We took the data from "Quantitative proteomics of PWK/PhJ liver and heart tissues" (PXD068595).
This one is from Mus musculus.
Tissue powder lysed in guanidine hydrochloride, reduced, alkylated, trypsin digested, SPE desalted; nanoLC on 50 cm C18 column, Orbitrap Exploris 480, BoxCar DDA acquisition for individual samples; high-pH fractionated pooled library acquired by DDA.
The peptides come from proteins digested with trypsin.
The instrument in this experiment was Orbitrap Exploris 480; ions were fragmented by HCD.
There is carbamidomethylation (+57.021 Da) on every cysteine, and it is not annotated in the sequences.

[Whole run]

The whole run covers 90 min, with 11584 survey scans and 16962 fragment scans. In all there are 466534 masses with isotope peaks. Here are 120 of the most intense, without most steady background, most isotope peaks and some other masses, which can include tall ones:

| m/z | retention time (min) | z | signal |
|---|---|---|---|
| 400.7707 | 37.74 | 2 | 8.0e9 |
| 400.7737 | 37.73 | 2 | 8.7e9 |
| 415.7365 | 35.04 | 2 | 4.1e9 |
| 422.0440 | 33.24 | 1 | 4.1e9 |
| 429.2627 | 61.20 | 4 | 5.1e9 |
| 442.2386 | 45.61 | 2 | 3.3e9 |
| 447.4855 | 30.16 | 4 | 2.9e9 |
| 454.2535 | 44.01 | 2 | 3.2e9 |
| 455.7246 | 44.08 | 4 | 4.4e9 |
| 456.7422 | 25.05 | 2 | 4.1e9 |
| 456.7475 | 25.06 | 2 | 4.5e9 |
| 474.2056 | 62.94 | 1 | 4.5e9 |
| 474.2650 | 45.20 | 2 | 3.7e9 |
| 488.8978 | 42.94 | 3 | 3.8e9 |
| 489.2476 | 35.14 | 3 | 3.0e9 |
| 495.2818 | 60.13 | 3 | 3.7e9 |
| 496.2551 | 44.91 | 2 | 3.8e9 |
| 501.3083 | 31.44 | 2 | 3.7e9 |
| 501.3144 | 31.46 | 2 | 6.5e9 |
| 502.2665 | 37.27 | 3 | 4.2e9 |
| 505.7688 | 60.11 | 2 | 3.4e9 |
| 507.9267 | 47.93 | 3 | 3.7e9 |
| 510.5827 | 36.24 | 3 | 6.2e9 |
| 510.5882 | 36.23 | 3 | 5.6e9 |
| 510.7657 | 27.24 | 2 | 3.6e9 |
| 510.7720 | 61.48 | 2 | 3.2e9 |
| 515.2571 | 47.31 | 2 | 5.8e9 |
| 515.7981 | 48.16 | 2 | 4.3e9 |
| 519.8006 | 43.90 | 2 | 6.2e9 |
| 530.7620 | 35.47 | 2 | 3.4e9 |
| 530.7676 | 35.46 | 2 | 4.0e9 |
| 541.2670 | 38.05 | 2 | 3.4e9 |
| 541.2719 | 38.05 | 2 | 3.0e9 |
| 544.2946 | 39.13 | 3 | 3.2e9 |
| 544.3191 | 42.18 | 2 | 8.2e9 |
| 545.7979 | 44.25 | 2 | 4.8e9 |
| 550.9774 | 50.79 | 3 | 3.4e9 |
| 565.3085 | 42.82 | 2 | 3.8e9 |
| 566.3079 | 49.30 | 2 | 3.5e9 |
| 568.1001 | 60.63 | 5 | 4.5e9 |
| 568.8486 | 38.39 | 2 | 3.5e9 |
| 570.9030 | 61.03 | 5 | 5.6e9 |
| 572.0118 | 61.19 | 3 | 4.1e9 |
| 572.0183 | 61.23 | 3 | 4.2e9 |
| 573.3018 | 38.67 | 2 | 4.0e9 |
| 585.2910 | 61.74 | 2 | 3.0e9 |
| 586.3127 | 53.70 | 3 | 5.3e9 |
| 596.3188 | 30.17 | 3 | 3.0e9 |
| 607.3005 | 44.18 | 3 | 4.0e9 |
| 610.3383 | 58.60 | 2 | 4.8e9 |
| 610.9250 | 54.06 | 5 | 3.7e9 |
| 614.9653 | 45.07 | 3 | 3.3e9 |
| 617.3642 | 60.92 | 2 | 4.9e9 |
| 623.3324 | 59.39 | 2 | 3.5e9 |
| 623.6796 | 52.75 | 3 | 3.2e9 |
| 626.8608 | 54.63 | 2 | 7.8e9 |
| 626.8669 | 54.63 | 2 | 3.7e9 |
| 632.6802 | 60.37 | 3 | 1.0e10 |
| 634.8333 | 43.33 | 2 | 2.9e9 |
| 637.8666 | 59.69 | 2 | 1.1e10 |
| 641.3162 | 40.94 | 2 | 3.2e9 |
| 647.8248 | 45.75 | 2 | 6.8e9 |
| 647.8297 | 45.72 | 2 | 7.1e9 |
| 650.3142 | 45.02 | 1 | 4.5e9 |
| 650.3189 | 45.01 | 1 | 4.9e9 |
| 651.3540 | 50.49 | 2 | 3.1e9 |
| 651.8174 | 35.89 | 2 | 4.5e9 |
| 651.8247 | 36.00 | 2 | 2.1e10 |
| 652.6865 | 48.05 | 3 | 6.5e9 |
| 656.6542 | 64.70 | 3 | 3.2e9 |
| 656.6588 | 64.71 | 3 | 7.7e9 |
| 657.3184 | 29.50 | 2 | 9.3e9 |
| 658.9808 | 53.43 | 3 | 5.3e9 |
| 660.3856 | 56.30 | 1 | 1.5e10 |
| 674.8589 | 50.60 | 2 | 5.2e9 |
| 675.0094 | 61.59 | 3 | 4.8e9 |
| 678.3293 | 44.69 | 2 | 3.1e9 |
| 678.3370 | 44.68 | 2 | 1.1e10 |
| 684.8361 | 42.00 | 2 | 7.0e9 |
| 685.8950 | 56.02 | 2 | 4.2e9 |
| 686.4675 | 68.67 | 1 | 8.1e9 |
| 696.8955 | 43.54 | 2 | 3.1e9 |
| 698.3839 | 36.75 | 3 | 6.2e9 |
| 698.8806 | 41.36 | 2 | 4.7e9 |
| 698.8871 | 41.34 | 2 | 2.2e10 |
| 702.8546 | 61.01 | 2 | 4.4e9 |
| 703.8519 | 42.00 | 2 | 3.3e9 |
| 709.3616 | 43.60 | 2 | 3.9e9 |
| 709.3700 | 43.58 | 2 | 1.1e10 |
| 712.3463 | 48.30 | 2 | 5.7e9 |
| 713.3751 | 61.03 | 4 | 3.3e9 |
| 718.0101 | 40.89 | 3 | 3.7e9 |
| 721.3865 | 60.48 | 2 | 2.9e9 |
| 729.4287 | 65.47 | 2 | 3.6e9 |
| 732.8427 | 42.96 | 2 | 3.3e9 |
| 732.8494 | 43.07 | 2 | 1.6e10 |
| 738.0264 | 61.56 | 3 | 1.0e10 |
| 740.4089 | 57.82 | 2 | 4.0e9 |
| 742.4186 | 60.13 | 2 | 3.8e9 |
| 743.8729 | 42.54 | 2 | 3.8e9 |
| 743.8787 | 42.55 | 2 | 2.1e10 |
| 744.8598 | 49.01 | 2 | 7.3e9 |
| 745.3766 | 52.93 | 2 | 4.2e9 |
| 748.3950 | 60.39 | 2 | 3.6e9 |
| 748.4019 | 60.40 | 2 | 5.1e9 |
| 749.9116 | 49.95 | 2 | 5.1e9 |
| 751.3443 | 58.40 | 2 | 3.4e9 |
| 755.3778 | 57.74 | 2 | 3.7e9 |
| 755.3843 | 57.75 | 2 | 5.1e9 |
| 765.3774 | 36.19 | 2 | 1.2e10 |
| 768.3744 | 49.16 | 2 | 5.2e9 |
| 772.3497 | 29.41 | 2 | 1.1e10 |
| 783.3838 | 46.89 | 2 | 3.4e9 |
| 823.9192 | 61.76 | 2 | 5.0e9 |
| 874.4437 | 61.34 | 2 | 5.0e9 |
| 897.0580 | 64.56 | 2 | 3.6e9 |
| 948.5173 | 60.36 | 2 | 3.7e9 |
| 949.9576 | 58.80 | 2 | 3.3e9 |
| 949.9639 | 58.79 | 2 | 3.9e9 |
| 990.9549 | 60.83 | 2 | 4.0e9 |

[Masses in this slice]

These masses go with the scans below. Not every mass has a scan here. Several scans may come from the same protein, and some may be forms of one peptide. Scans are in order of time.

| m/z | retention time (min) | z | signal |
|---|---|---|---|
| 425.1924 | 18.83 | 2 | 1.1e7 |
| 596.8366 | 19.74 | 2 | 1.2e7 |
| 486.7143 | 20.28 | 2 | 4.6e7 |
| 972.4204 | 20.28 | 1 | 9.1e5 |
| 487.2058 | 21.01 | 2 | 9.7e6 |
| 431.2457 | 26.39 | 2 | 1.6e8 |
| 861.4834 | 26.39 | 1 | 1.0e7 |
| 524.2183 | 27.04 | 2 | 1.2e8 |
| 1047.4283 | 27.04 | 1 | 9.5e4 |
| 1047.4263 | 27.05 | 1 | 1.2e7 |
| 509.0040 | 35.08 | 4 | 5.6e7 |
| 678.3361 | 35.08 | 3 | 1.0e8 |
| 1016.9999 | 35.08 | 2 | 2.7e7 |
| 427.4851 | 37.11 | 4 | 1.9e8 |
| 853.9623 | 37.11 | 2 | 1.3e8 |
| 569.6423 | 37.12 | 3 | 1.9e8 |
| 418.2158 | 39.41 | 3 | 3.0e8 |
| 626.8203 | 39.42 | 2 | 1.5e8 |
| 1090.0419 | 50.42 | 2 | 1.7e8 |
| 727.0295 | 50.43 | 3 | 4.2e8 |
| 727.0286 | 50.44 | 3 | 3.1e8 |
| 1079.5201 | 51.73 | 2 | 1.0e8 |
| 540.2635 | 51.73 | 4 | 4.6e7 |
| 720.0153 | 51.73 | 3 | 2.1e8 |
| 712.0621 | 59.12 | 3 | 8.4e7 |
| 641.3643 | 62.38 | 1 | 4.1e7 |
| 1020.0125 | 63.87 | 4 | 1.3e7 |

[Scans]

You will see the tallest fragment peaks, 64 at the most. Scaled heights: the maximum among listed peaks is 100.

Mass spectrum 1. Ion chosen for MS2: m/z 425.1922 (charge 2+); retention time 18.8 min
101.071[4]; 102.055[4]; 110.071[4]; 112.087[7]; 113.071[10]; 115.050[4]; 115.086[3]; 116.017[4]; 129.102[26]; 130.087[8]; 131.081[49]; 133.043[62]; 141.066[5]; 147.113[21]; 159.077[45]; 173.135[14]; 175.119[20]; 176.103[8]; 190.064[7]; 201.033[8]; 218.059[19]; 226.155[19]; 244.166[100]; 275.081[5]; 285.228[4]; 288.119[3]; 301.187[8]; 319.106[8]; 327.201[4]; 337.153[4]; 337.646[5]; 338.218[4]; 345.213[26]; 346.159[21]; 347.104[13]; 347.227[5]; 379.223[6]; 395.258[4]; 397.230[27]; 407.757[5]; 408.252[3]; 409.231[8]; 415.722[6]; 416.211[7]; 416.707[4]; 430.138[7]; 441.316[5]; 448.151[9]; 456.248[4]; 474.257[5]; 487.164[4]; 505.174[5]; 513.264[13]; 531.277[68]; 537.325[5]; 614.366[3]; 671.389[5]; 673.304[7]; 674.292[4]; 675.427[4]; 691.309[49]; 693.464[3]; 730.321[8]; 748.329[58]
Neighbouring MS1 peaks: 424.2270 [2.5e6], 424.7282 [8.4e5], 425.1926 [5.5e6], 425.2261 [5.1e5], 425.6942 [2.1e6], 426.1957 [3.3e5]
Peak assignments: 147.11 -> y1, 244.17 -> y2, 345.21 -> y3, 474.26 -> y4, 531.28 -> y5, 691.31 -> y6, 346.16 -> y6++, 748.33 -> y7, 159.08 -> b2, 319.11 -> b3, 505.17 -> b5, 129.10 -> y1-H2O, 130.09 -> y1-NH3, 226.16 -> y2-H2O, 327.20 -> y3-H2O, 456.25 -> y4-H2O, 513.26 -> y5-H2O, 673.30 -> y6-H2O, 337.15 -> y6-H2O++, 337.65 -> y6-NH3++, 730.32 -> y7-H2O, 141.07 -> b2-H2O, 487.16 -> b5-H2O, 131.08 -> a2, 190.06 -> int. GC-CO, 218.06 -> int. GC, 275.08 -> int. GCG, 288.12 -> int. GET, 347.10 -> int. CGE, 448.15 -> int. CGET, 102.06 -> imm E, 133.04 -> imm C(cam)
Match: TGCGETPK
Certainty: 0.99

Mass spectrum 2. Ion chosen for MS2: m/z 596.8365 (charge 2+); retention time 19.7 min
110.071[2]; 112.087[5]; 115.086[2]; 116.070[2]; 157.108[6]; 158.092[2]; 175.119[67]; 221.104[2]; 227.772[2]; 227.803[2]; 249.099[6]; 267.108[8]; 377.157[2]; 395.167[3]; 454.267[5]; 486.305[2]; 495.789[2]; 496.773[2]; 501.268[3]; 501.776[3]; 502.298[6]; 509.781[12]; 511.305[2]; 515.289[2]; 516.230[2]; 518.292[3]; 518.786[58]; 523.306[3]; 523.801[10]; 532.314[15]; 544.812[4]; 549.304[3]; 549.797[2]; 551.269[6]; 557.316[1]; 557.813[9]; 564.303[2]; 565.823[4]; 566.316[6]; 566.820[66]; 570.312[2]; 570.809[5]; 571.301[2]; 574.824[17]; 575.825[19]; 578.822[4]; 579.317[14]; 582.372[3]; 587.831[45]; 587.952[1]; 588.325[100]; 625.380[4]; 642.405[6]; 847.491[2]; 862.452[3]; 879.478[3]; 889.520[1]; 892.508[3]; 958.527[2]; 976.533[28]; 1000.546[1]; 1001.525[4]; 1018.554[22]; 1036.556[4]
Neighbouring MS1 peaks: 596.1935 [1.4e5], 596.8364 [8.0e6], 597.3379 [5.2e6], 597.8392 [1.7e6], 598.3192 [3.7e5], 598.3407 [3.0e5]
Peak assignments: 175.12 -> y1, 642.41 -> y5, 532.31 -> y8++, 267.11 -> b2, 395.17 -> b3, 551.27 -> b4, 862.45 -> b7, 1018.55 -> b8, 509.78 -> b8++, 157.11 -> y1-H2O, 158.09 -> y1-NH3, 625.38 -> y5-NH3, 523.31 -> y8-H2O++, 523.80 -> y8-NH3++, 249.10 -> b2-H2O, 377.16 -> b3-H2O, 1000.55 -> b8-H2O, 1001.53 -> b8-NH3, 501.27 -> b8-NH3++, 587.83 -> prec-H2O++, 588.33 -> prec-NH3++, 110.07 -> imm H, 112.09 -> imm R-NH3
Match: EHQRPTLRR
Certainty: 0.98

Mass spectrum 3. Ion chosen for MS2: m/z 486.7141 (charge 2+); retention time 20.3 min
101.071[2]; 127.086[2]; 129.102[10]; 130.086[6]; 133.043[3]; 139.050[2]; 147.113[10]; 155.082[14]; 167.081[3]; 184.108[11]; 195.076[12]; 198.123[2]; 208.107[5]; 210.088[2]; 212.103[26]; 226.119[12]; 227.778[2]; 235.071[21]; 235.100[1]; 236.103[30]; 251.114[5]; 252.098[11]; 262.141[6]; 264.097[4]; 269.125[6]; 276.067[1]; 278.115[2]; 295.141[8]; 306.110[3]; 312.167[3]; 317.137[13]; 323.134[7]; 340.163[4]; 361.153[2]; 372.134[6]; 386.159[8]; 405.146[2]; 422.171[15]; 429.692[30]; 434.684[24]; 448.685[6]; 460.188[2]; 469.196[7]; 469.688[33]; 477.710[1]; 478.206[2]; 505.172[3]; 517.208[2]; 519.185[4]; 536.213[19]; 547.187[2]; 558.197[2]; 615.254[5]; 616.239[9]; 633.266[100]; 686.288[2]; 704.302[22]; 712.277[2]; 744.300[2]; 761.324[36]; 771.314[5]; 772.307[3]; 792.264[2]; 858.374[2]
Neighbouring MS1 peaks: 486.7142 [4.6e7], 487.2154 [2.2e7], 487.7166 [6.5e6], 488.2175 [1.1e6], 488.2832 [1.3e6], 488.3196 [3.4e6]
Peak assignments: 147.11 -> y1, 262.14 -> y2, 422.17 -> y3, 536.21 -> y4, 633.27 -> y5, 317.14 -> y5++, 704.30 -> y6, 761.32 -> y7, 858.37 -> y8, 429.69 -> y8++, 212.10 -> b2, 269.13 -> b3, 340.16 -> b4, 129.10 -> y1-H2O, 130.09 -> y1-NH3, 405.15 -> y3-NH3, 519.19 -> y4-NH3, 615.25 -> y5-H2O, 616.24 -> y5-NH3, 686.29 -> y6-H2O, 744.30 -> y7-NH3, 195.08 -> b2-NH3, 251.11 -> b3-H2O, 252.10 -> b3-NH3, 323.13 -> b4-NH3, 184.11 -> a2, 312.17 -> a4, 477.71 -> prec-H2O++, 478.21 -> prec-NH3++, 127.09 -> int. PG-CO, 155.08 -> int. PG, 226.12 -> int. PGA, 276.07 -> int. CD, 372.13 -> int. PNC, 133.04 -> imm C(cam)
Match: NPGAPNCDK
Certainty: 0.99

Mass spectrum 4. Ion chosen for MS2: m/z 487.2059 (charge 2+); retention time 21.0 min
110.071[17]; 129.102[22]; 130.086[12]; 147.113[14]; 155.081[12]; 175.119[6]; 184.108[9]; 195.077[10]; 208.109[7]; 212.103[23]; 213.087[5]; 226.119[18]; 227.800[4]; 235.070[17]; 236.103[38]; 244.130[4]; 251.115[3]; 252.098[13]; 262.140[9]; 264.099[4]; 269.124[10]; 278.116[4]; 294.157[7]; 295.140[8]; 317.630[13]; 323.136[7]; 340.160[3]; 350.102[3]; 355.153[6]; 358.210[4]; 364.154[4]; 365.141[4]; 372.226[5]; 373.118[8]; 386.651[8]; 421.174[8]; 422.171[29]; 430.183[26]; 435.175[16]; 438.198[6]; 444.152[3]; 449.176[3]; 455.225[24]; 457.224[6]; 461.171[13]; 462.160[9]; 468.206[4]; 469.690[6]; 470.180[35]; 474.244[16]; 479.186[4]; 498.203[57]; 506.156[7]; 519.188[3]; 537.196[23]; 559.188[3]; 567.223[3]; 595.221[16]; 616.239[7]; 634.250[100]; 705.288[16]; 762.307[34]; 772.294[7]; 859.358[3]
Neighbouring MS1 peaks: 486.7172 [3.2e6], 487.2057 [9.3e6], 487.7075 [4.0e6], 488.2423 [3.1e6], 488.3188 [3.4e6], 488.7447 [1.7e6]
Compared with scan 3, this peptide measures about 0.98 Da heavier. Shared peaks include scan 3's b2, b3, b4, y1, y2 and y3. Shifted by that mass, divided by the ion's charge: that scan's y4 to 537.20, y5 to 634.25, y5++ to 317.63, y6 to 705.29, y7 to 762.31.
Peak assignments: 147.11 -> y1, 262.14 -> y2, 422.17 -> y3, 537.20 -> y4, 634.25 -> y5, 317.63 -> y5++, 705.29 -> y6, 762.31 -> y7, 859.36 -> y8, 430.18 -> y8++, 212.10 -> b2, 269.12 -> b3, 340.16 -> b4, 129.10 -> y1-H2O, 130.09 -> y1-NH3, 244.13 -> y2-H2O, 519.19 -> y4-H2O, 616.24 -> y5-H2O, 421.17 -> y8-H2O++, 195.08 -> b2-NH3, 251.12 -> b3-H2O, 252.10 -> b3-NH3, 323.14 -> b4-NH3, 184.11 -> a2, 155.08 -> int. PG, 213.09 -> int. PN(+0.98), 226.12 -> int. PGA, 373.12 -> int. PN(+0.98)C, 438.20 -> int. PGAPN(+0.98), 444.15 -> int. APN(+0.98)C
Match: NPGAPN(+0.98)CDK
Certainty: 0.99

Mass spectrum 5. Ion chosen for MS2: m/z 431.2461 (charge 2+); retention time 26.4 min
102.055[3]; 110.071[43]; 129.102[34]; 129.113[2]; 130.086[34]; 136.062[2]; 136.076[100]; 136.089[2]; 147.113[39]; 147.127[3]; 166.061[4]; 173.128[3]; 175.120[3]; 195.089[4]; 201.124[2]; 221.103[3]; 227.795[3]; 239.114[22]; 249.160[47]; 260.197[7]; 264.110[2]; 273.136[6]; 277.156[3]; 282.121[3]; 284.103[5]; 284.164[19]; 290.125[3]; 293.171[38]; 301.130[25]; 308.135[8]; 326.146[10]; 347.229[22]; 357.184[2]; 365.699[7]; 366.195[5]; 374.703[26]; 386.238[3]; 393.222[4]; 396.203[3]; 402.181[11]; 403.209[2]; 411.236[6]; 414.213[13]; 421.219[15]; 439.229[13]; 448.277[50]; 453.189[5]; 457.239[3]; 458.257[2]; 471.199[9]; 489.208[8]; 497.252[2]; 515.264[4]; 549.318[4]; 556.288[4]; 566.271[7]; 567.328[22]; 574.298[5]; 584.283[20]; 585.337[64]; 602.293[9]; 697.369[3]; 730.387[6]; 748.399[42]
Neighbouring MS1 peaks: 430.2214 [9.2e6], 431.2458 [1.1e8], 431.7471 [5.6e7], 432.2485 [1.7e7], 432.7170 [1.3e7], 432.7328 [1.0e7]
Peak assignments: 147.11 -> y1, 260.20 -> y2, 347.23 -> y3, 448.28 -> y4, 585.34 -> y5, 293.17 -> y5++, 748.40 -> y6, 374.70 -> y6++, 277.16 -> b2, 414.21 -> b3, 515.26 -> b4, 602.29 -> b5, 129.10 -> y1-H2O, 130.09 -> y1-NH3, 567.33 -> y5-H2O, 284.16 -> y5-H2O++, 730.39 -> y6-H2O, 365.70 -> y6-H2O++, 396.20 -> b3-H2O, 497.25 -> b4-H2O, 584.28 -> b5-H2O, 697.37 -> b6-H2O, 249.16 -> a2, 574.30 -> a5, 173.13 -> int. SI-CO, 201.12 -> int. SI, 221.10 -> int. HT-H2O, 239.11 -> int. HT, 273.14 -> int. YH-CO, 301.13 -> int. YH, 308.14 -> int. HTS-H2O, 326.15 -> int. HTS, 439.23 -> int. HTSI, 489.21 -> int. YHTS, 110.07 -> imm H, 136.08 -> imm Y
Match: IYHTSIK
Certainty: 0.99

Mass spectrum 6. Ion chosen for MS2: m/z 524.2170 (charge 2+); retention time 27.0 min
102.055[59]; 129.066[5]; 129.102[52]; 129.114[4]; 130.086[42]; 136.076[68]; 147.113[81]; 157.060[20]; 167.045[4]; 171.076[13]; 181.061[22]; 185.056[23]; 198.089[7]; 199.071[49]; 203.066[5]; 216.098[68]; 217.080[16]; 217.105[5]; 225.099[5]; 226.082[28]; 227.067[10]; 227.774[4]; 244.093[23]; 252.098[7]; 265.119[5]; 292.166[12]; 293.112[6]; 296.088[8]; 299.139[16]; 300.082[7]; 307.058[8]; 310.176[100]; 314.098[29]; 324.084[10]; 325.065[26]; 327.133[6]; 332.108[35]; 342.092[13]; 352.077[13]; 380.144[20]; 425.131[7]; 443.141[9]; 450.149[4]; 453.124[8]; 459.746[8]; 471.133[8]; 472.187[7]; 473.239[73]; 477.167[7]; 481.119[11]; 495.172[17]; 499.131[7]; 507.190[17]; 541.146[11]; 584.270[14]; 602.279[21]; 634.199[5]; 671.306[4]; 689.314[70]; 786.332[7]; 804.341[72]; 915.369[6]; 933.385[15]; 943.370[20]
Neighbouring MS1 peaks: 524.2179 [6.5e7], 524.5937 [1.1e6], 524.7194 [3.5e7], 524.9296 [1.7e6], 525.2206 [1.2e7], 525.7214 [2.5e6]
Peak assignments: 147.11 -> y1, 310.18 -> y2, 473.24 -> y3, 602.28 -> y4, 689.31 -> y5, 804.34 -> y6, 933.39 -> y7, 244.09 -> b2, 129.10 -> y1-H2O, 130.09 -> y1-NH3, 292.17 -> y2-H2O, 584.27 -> y4-H2O, 671.31 -> y5-H2O, 786.33 -> y6-H2O, 915.37 -> y7-H2O, 226.08 -> b2-H2O, 227.07 -> b2-NH3, 342.09 -> b3-NH3, 216.10 -> a2, 185.06 -> int. DS-H2O, 199.07 -> int. SE-H2O, 203.07 -> int. DS, 217.08 -> int. SE, 265.12 -> int. EY-CO, 293.11 -> int. EY, 299.14 -> int. YY-CO, 314.10 -> int. EDS-H2O, 327.13 -> int. YY, 332.11 -> int. EDS, 380.14 -> int. SEY, 495.17 -> int. DSEY, 102.06 -> imm E, 136.08 -> imm Y
Match: NEDSEYYK
Certainty: 0.99

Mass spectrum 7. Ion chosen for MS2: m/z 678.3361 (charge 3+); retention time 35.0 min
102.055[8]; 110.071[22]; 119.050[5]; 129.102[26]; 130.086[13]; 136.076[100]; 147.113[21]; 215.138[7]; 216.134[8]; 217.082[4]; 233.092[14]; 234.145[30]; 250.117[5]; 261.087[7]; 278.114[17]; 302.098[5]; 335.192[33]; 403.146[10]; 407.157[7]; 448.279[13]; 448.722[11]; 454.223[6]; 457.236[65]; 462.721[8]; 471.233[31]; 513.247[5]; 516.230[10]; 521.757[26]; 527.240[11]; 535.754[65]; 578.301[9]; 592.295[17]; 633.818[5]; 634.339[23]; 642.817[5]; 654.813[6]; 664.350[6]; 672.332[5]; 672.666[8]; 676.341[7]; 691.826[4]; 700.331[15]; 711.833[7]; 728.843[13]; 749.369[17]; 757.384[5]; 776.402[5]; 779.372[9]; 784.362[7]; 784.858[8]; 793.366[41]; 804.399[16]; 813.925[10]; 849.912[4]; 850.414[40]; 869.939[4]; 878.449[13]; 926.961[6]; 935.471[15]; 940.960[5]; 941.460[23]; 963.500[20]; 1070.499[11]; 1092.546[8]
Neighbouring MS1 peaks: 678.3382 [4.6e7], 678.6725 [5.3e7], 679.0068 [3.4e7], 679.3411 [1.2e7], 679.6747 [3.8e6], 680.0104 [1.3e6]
Peak assignments: 147.11 -> y1, 234.15 -> y2, 335.19 -> y3, 448.28 -> y4, 634.34 -> y6, 749.37 -> y7, 850.41 -> y8, 963.50 -> y9, 1092.55 -> y10, 757.38 -> y13++, 813.93 -> y14++, 878.45 -> y15++, 935.47 -> y16++, 278.11 -> b2, 407.16 -> b3, 676.34 -> b5, 804.40 -> b6, 941.46 -> b7, 471.23 -> b7++, 1070.50 -> b8, 535.75 -> b8++, 592.30 -> b9++, 642.82 -> b10++, 700.33 -> b11++, 728.84 -> b12++, 793.37 -> b13++, 849.91 -> b14++, 129.10 -> y1-H2O, 130.09 -> y1-NH3, 216.13 -> y2-H2O, 869.94 -> y15-NH3++, 926.96 -> y16-NH3++, 261.09 -> b2-NH3, 462.72 -> b7-NH3++, 527.24 -> b8-NH3++, 633.82 -> b10-H2O++, 691.83 -> b11-NH3++, 784.36 -> b13-H2O++, 784.86 -> b13-NH3++, 250.12 -> a2, 776.40 -> a6, 672.33 -> prec-H2O+++, 672.67 -> prec-NH3+++, 215.14 -> int. IT, 217.08 -> int. TD, 302.10 -> int. DGE, 403.15 -> int. TDGE, 102.06 -> imm E, 110.07 -> imm H, 136.08 -> imm Y
Match: YNELRQHEITDGEITSK
Certainty: 0.99

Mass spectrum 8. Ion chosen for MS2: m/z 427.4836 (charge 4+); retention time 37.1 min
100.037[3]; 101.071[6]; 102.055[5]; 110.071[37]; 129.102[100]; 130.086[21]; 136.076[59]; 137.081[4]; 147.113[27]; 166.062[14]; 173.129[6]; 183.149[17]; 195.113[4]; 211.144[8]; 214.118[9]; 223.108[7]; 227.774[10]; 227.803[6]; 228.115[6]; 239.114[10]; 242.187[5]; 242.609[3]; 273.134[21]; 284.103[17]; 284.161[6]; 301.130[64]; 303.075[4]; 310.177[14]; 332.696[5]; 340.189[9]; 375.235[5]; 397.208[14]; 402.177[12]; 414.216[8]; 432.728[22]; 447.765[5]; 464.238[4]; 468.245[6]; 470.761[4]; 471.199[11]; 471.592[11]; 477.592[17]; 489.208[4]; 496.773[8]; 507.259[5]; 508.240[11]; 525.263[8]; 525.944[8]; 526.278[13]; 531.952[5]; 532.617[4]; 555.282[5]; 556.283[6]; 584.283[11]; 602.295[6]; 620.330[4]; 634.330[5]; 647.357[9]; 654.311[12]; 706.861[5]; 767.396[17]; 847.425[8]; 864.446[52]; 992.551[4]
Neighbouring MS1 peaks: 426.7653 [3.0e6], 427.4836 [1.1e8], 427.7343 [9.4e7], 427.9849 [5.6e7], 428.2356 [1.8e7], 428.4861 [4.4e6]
Relative to scan 5, the neutral mass is about 845.43 Da heavier. Shared peaks include scan 5's b3, b5 and y1.
Peak assignments: 147.11 -> y1, 310.18 -> y2, 397.21 -> y3, 525.26 -> y4, 654.31 -> y5, 767.40 -> y6, 864.45 -> y7, 432.73 -> y7++, 992.55 -> y8, 496.77 -> y8++, 647.36 -> y11++, 477.59 -> y12+++, 531.95 -> y13+++, 414.22 -> b3, 602.30 -> b5, 470.76 -> b8++, 129.10 -> y1-H2O, 130.09 -> y1-NH3, 507.26 -> y4-H2O, 508.24 -> y4-NH3, 847.43 -> y7-NH3, 584.28 -> b5-H2O, 183.15 -> int. PL-CO, 211.14 -> int. PL, 239.11 -> int. HT, 242.19 -> int. IK, 273.13 -> int. YH-CO, 301.13 -> int. YH, 340.19 -> int. PLE, 402.18 -> int. YHT, 468.25 -> int. PLEQ, 489.21 -> int. YHTS, 555.28 -> int. PLEQS, 101.07 -> imm Q, 102.06 -> imm E, 110.07 -> imm H, 136.08 -> imm Y, 137.08 -> imm Y M+1
Match: IYHTSIKPLEQSYK
Certainty: 0.99

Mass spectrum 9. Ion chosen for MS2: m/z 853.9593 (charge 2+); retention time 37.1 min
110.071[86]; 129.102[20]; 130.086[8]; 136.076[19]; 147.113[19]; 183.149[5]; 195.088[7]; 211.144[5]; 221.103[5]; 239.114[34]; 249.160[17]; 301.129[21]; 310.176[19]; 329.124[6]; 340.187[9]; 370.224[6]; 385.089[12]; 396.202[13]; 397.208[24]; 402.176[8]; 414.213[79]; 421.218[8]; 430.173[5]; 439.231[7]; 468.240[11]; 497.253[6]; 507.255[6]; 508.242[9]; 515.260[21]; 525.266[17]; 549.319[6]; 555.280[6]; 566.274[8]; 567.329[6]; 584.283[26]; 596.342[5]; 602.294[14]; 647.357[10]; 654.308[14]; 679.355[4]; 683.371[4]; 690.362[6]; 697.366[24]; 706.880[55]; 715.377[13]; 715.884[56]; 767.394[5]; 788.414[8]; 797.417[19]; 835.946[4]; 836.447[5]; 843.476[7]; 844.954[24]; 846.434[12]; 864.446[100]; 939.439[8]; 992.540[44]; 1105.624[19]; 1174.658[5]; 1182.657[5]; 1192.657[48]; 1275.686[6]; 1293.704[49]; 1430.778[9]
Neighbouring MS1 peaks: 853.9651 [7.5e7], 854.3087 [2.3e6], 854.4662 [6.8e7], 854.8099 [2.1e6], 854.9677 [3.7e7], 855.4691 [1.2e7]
The same neutral mass as scan 8, in a different charge state and at about the same time. The peaks in common include that scan's y2, y3, y4, y5, y6, y7, y8 and y11++.
Peak assignments: 147.11 -> y1, 310.18 -> y2, 397.21 -> y3, 525.27 -> y4, 654.31 -> y5, 767.39 -> y6, 864.45 -> y7, 992.54 -> y8, 1105.62 -> y9, 1192.66 -> y10, 1293.70 -> y11, 647.36 -> y11++, 715.88 -> y12++, 797.42 -> y13++, 414.21 -> b3, 515.26 -> b4, 602.29 -> b5, 715.38 -> b6, 843.48 -> b7, 1182.66 -> b10, 129.10 -> y1-H2O, 130.09 -> y1-NH3, 507.26 -> y4-H2O, 508.24 -> y4-NH3, 846.43 -> y7-H2O, 1275.69 -> y11-H2O, 706.88 -> y12-H2O++, 788.41 -> y13-H2O++, 396.20 -> b3-H2O, 497.25 -> b4-H2O, 584.28 -> b5-H2O, 697.37 -> b6-H2O, 249.16 -> a2, 844.95 -> prec-H2O++, 183.15 -> int. PL-CO, 211.14 -> int. PL, 221.10 -> int. HT-H2O, 239.11 -> int. HT, 301.13 -> int. YH, 340.19 -> int. PLE, 402.18 -> int. YHT, 439.23 -> int. HTSI, 555.28 -> int. PLEQS, 110.07 -> imm H, 136.08 -> imm Y
Match: IYHTSIKPLEQSYK
Certainty: 0.99

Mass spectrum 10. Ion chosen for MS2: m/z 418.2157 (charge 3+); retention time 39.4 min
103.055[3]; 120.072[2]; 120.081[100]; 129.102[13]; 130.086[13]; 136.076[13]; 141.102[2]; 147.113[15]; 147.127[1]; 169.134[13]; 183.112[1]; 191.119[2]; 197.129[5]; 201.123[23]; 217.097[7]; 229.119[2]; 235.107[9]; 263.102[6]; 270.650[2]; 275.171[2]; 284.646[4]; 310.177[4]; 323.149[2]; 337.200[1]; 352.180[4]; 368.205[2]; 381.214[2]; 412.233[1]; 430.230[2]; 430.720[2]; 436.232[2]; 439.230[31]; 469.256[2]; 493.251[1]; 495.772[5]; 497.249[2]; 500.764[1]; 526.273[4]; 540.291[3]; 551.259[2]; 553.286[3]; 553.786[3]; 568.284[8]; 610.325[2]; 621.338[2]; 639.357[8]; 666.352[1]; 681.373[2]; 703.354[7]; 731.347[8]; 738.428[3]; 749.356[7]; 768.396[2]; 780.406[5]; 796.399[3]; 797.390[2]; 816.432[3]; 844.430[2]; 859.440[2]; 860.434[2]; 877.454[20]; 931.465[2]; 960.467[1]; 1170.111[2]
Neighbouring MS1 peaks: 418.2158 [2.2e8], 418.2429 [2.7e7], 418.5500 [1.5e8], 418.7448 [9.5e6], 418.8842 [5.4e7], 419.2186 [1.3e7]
Peak assignments: 147.11 -> y1, 310.18 -> y2, 381.21 -> y3, 666.35 -> y5, 780.41 -> y6, 877.45 -> y7, 439.23 -> y7++, 495.77 -> y8++, 553.29 -> y9++, 263.10 -> b2, 129.10 -> y1-H2O, 130.09 -> y1-NH3, 859.44 -> y7-H2O, 860.43 -> y7-NH3, 430.23 -> y7-H2O++, 430.72 -> y7-NH3++, 235.11 -> a2, 201.12 -> int. DL-CO, 229.12 -> int. DL, 368.21 -> int. PNR, 497.25 -> int. PNRE, 568.28 -> int. PNREA, 731.35 -> int. PNREAY, 120.08 -> imm F, 136.08 -> imm Y, 553.79 -> y9++ M+1
Match: FDLPNREAYK
Certainty: 0.99

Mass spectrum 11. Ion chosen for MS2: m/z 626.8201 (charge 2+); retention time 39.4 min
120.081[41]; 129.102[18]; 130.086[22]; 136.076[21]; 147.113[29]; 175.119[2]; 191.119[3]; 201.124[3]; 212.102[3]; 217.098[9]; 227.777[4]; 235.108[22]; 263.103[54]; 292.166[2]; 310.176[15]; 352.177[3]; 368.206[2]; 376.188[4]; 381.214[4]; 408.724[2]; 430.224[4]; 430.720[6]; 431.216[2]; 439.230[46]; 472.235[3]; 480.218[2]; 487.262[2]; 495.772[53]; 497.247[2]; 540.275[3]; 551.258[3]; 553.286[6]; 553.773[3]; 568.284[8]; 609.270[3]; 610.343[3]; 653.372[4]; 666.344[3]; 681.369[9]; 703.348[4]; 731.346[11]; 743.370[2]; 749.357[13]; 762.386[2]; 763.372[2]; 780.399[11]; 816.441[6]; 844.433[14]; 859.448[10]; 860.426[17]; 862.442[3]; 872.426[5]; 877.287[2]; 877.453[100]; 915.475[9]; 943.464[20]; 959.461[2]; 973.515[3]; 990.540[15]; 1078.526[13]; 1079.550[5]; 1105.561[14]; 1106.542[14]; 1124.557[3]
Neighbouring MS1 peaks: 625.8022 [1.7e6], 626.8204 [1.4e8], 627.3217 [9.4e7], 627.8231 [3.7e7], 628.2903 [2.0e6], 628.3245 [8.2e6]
Same neutral mass as scan 10, in a different charge state and at about the same time. Recurring here: that scan's y1, y2, y3, y6, y7, y7++, y8++ and y9++.
Peak assignments: 147.11 -> y1, 310.18 -> y2, 381.21 -> y3, 780.40 -> y6, 877.45 -> y7, 439.23 -> y7++, 990.54 -> y8, 495.77 -> y8++, 1105.56 -> y9, 553.29 -> y9++, 263.10 -> b2, 376.19 -> b3, 872.43 -> b7, 943.46 -> b8, 472.24 -> b8++, 129.10 -> y1-H2O, 130.09 -> y1-NH3, 292.17 -> y2-H2O, 762.39 -> y6-H2O, 763.37 -> y6-NH3, 859.45 -> y7-H2O, 860.43 -> y7-NH3, 430.22 -> y7-H2O++, 430.72 -> y7-NH3++, 973.52 -> y8-NH3, 487.26 -> y8-NH3++, 235.11 -> a2, 844.43 -> a7, 915.48 -> a8, 212.10 -> int. PN, 368.21 -> int. PNR, 497.25 -> int. PNRE, 568.28 -> int. PNREA, 731.35 -> int. PNREAY, 120.08 -> imm F, 136.08 -> imm Y
Match: FDLPNREAYK
Certainty: 0.99

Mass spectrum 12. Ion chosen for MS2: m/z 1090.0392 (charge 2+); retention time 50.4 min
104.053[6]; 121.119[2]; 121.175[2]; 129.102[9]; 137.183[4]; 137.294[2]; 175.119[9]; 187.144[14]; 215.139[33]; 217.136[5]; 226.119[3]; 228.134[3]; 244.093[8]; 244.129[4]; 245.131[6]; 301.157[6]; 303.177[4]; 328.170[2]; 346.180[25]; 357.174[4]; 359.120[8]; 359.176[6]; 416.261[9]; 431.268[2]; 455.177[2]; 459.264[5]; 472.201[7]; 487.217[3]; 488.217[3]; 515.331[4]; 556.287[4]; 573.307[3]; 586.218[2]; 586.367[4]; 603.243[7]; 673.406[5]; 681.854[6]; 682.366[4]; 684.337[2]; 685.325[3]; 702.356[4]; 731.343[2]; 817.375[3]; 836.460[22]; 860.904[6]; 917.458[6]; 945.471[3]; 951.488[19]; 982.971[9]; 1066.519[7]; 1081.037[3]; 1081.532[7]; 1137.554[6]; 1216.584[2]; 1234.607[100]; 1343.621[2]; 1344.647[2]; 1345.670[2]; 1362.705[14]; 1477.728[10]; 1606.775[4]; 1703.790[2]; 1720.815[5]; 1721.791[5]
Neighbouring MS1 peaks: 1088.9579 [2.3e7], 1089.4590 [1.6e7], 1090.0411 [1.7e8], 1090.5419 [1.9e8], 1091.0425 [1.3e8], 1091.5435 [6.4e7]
Peak assignments: 175.12 -> y1, 303.18 -> y2, 416.26 -> y3, 515.33 -> y4, 586.37 -> y5, 836.46 -> y7, 951.49 -> y8, 1066.52 -> y9, 1137.55 -> y10, 1234.61 -> y11, 1362.71 -> y12, 681.85 -> y12++, 1477.73 -> y13, 1606.78 -> y14, 1720.82 -> y15, 860.90 -> y15++, 917.46 -> y16++, 982.97 -> y17++, 215.14 -> b2, 346.18 -> b3, 459.26 -> b4, 573.31 -> b5, 702.36 -> b6, 817.38 -> b7, 945.47 -> b8, 1343.62 -> b12, 1345.67 -> y12-NH3, 1703.79 -> y15-NH3, 328.17 -> b3-H2O, 684.34 -> b6-H2O, 685.33 -> b6-NH3, 187.14 -> a2, 431.27 -> a4, 1081.04 -> prec-H2O++, 1081.53 -> prec-NH3++, 217.14 -> int. LM-CO, 228.13 -> int. LN, 244.09 -> int. NE, 244.13 -> int. DK, 245.13 -> int. LM, 357.17 -> int. LNE, 359.12 -> int. NED, 359.18 -> int. MLN, 472.20 -> int. LNED, 487.22 -> int. NEDK, 488.22 -> int. MLNE, 104.05 -> imm M
Match: TLMLNEDKPADDYSAVLQR
Certainty: 0.99

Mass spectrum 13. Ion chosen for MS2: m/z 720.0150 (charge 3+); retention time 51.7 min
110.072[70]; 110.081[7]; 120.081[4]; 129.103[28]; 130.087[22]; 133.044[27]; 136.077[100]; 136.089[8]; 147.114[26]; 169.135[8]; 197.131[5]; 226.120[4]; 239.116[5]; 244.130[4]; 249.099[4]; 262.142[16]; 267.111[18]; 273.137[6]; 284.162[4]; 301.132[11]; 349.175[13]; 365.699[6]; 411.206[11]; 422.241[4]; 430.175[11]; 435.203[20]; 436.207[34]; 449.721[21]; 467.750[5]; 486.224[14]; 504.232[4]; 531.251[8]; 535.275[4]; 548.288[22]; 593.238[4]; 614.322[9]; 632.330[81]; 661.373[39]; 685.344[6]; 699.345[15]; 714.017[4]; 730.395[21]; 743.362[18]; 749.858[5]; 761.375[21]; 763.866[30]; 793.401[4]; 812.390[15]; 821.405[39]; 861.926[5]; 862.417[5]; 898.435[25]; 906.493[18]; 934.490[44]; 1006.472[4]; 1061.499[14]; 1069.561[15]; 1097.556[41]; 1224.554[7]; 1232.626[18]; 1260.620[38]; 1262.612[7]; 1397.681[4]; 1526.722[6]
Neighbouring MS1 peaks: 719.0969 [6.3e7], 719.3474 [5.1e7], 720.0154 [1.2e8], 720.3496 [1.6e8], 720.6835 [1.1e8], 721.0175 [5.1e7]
Peak assignments: 147.11 -> y1, 262.14 -> y2, 349.18 -> y3, 436.21 -> y4, 535.28 -> y5, 632.33 -> y6, 761.38 -> y7, 898.44 -> y8, 449.72 -> y8++, 1061.50 -> y9, 531.25 -> y9++, 1224.55 -> y10, 435.20 -> b3, 548.29 -> b4, 661.37 -> b5, 821.41 -> b6, 411.21 -> b6++, 934.49 -> b7, 467.75 -> b7++, 1097.56 -> b8, 1260.62 -> b9, 1397.68 -> b10, 699.35 -> b10++, 1526.72 -> b11, 763.87 -> b11++, 812.39 -> b12++, 861.93 -> b13++, 1006.47 -> b16++, 129.10 -> y1-H2O, 130.09 -> y1-NH3, 244.13 -> y2-H2O, 614.32 -> y6-H2O, 743.36 -> y7-H2O, 906.49 -> a7, 1069.56 -> a8, 1232.63 -> a9, 714.02 -> prec-H2O+++, 169.14 -> int. PV-CO, 197.13 -> int. PV, 239.12 -> int. HE-CO, 249.10 -> int. HE-H2O, 267.11 -> int. HE, 273.14 -> int. YH-CO, 284.16 -> int. PVS, 301.13 -> int. YH, 430.18 -> int. YHE, 486.22 -> int. PVSSD, 593.24 -> int. YYHE, 110.07 -> imm H, 133.04 -> imm C(cam), 136.08 -> imm Y
Match: RYDLLCLYYHEPVSSDK
Certainty: 0.99

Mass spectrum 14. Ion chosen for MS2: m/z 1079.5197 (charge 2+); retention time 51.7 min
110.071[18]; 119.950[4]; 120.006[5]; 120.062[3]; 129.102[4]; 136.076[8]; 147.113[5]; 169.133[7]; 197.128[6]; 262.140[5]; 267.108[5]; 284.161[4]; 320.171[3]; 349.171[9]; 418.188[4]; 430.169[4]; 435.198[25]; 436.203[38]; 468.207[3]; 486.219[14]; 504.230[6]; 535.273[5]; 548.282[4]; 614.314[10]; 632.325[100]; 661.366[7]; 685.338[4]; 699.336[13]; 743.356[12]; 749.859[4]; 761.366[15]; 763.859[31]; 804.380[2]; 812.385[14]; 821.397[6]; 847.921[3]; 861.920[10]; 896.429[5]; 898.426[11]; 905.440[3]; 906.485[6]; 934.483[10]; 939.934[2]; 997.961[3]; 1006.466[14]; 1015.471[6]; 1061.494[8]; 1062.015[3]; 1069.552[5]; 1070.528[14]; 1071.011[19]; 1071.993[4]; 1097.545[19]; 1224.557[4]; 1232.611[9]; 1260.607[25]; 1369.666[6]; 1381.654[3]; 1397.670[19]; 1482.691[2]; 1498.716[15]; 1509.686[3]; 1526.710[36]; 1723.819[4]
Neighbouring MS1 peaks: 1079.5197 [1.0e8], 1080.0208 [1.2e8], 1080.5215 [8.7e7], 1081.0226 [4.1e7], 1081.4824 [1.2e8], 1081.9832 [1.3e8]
Same neutral mass as scan 13, at another charge and at about the same time. Shared peaks include that scan's y3, y4, y5, y6, y7, y8, y9 and y10.
Peak assignments: 147.11 -> y1, 262.14 -> y2, 349.17 -> y3, 436.20 -> y4, 535.27 -> y5, 632.33 -> y6, 761.37 -> y7, 898.43 -> y8, 1061.49 -> y9, 1224.56 -> y10, 320.17 -> b2, 435.20 -> b3, 548.28 -> b4, 661.37 -> b5, 821.40 -> b6, 934.48 -> b7, 1097.55 -> b8, 1260.61 -> b9, 1397.67 -> b10, 699.34 -> b10++, 1526.71 -> b11, 763.86 -> b11++, 812.39 -> b12++, 861.92 -> b13++, 905.44 -> b14++, 1006.47 -> b16++, 129.10 -> y1-H2O, 614.31 -> y6-H2O, 743.36 -> y7-H2O, 1509.69 -> b11-NH3, 896.43 -> b14-H2O++, 906.49 -> a7, 1069.55 -> a8, 1232.61 -> a9, 1369.67 -> a10, 1498.72 -> a11, 1071.01 -> prec-NH3++, 169.13 -> int. PV-CO, 197.13 -> int. PV, 267.11 -> int. HE, 284.16 -> int. PVS, 430.17 -> int. YHE, 486.22 -> int. PVSSD, 110.07 -> imm H, 136.08 -> imm Y
Match: RYDLLCLYYHEPVSSDK
Certainty: 0.99

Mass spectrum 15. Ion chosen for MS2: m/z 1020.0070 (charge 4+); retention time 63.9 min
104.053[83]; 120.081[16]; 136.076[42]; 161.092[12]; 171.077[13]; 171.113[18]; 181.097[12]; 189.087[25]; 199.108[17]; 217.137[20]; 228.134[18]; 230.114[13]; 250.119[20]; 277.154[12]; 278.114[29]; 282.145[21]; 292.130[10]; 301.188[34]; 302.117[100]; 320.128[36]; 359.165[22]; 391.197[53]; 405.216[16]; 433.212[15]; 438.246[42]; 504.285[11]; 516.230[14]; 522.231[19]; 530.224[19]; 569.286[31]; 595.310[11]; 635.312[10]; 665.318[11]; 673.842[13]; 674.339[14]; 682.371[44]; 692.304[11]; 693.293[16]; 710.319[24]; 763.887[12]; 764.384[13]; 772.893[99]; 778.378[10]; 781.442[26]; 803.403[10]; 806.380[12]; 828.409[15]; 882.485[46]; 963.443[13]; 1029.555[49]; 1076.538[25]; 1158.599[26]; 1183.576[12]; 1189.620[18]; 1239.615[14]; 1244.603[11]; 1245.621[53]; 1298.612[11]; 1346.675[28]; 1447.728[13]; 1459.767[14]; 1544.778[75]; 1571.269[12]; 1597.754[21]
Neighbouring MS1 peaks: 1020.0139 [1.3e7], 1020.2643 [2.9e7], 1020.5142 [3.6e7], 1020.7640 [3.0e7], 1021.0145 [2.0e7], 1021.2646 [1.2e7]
Peak assignments: 301.19 -> y3, 438.25 -> y4, 569.29 -> y5, 682.37 -> y6, 781.44 -> y7, 882.49 -> y8, 1029.56 -> y9, 1158.60 -> y10, 1245.62 -> y11, 1346.68 -> y12, 673.84 -> y12++, 1447.73 -> y13, 1544.78 -> y14, 772.89 -> y14++, 1571.27 -> y28++, 189.09 -> b2, 320.13 -> b3, 433.21 -> b4, 710.32 -> b6, 763.89 -> y14-H2O++, 764.38 -> y14-NH3++, 828.41 -> y15-H2O++, 171.08 -> b2-H2O, 302.12 -> b3-H2O, 530.22 -> b5-NH3, 692.30 -> b6-H2O, 693.29 -> b6-NH3, 806.38 -> b7-NH3, 161.09 -> a2, 292.13 -> a3, 405.22 -> a4, 171.11 -> int. LG, 181.10 -> int. PT-H2O, 199.11 -> int. PT, 228.13 -> int. IN, 230.11 -> int. TGA, 250.12 -> int. NY-CO, 277.15 -> int. YL, 278.11 -> int. NY, 391.20 -> int. INY, 504.29 -> int. INYL, 516.23 -> int. PTTSE, 104.05 -> imm M, 120.08 -> imm F, 136.08 -> imm Y, 674.34 -> y12++ M+1
Match: STMINYLLGLEDTRYQLYTGAEPTTSEFTVLMHGPK
Certainty: 0.90

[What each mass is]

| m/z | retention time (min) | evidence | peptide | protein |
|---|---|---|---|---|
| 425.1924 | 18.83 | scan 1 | TGCGETPK | Srl |
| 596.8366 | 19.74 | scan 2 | EHQRPTLRR | Casq2 |
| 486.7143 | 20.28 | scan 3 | NPGAPNCDK | Srl |
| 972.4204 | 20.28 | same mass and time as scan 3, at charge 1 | NPGAPNCDK | Srl |
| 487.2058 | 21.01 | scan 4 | NPGAPN(+0.98)CDK | Srl |
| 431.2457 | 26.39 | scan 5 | IYHTSIK | Srl |
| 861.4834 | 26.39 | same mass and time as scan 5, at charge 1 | IYHTSIK | Srl |
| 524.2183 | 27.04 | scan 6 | NEDSEYYK | Casq2 |
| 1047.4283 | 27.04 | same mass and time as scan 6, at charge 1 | NEDSEYYK | Casq2 |
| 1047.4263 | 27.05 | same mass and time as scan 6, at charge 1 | NEDSEYYK | Casq2 |
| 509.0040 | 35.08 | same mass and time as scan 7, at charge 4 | YNELRQHEITDGEITSK | Srl |
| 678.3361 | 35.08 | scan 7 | YNELRQHEITDGEITSK | Srl |
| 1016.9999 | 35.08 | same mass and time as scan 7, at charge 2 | YNELRQHEITDGEITSK | Srl |
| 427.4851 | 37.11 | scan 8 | IYHTSIKPLEQSYK | Srl |
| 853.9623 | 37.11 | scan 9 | IYHTSIKPLEQSYK | Srl |
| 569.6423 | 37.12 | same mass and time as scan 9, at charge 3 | IYHTSIKPLEQSYK | Srl |
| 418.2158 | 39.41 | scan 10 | FDLPNREAYK | Srl |
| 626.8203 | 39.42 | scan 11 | FDLPNREAYK | Srl |
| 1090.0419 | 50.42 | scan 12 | TLMLNEDKPADDYSAVLQR | Srl |
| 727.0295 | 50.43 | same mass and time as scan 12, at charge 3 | TLMLNEDKPADDYSAVLQR | Srl |
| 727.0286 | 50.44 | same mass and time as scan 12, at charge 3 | TLMLNEDKPADDYSAVLQR | Srl |
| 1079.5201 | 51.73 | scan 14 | RYDLLCLYYHEPVSSDK | Casq2 |
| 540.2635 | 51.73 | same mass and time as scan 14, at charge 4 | RYDLLCLYYHEPVSSDK | Casq2 |
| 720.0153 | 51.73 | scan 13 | RYDLLCLYYHEPVSSDK | Casq2 |
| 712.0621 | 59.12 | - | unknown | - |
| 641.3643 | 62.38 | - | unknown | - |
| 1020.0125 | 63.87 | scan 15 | STMINYLLGLEDTRYQLYTGAEPTTSEFTVLMHGPK | Srl |

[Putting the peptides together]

- Scans 1, 3, 4, 5, 7, 8, 9, 10, 11, 12 and 15: 8 peptides of Sarcalumenin (Srl, Q7TQ48). These scans cover residues 40-58, 62-92, 106-141, 392-401 and 450-466 of its 472 residues.
- Scans 2, 6, 13 and 14: 3 peptides of Calsequestrin-2 (Casq2, O09161). These scans cover residues 48-64, 173-180 and 243-251 of its 415 residues.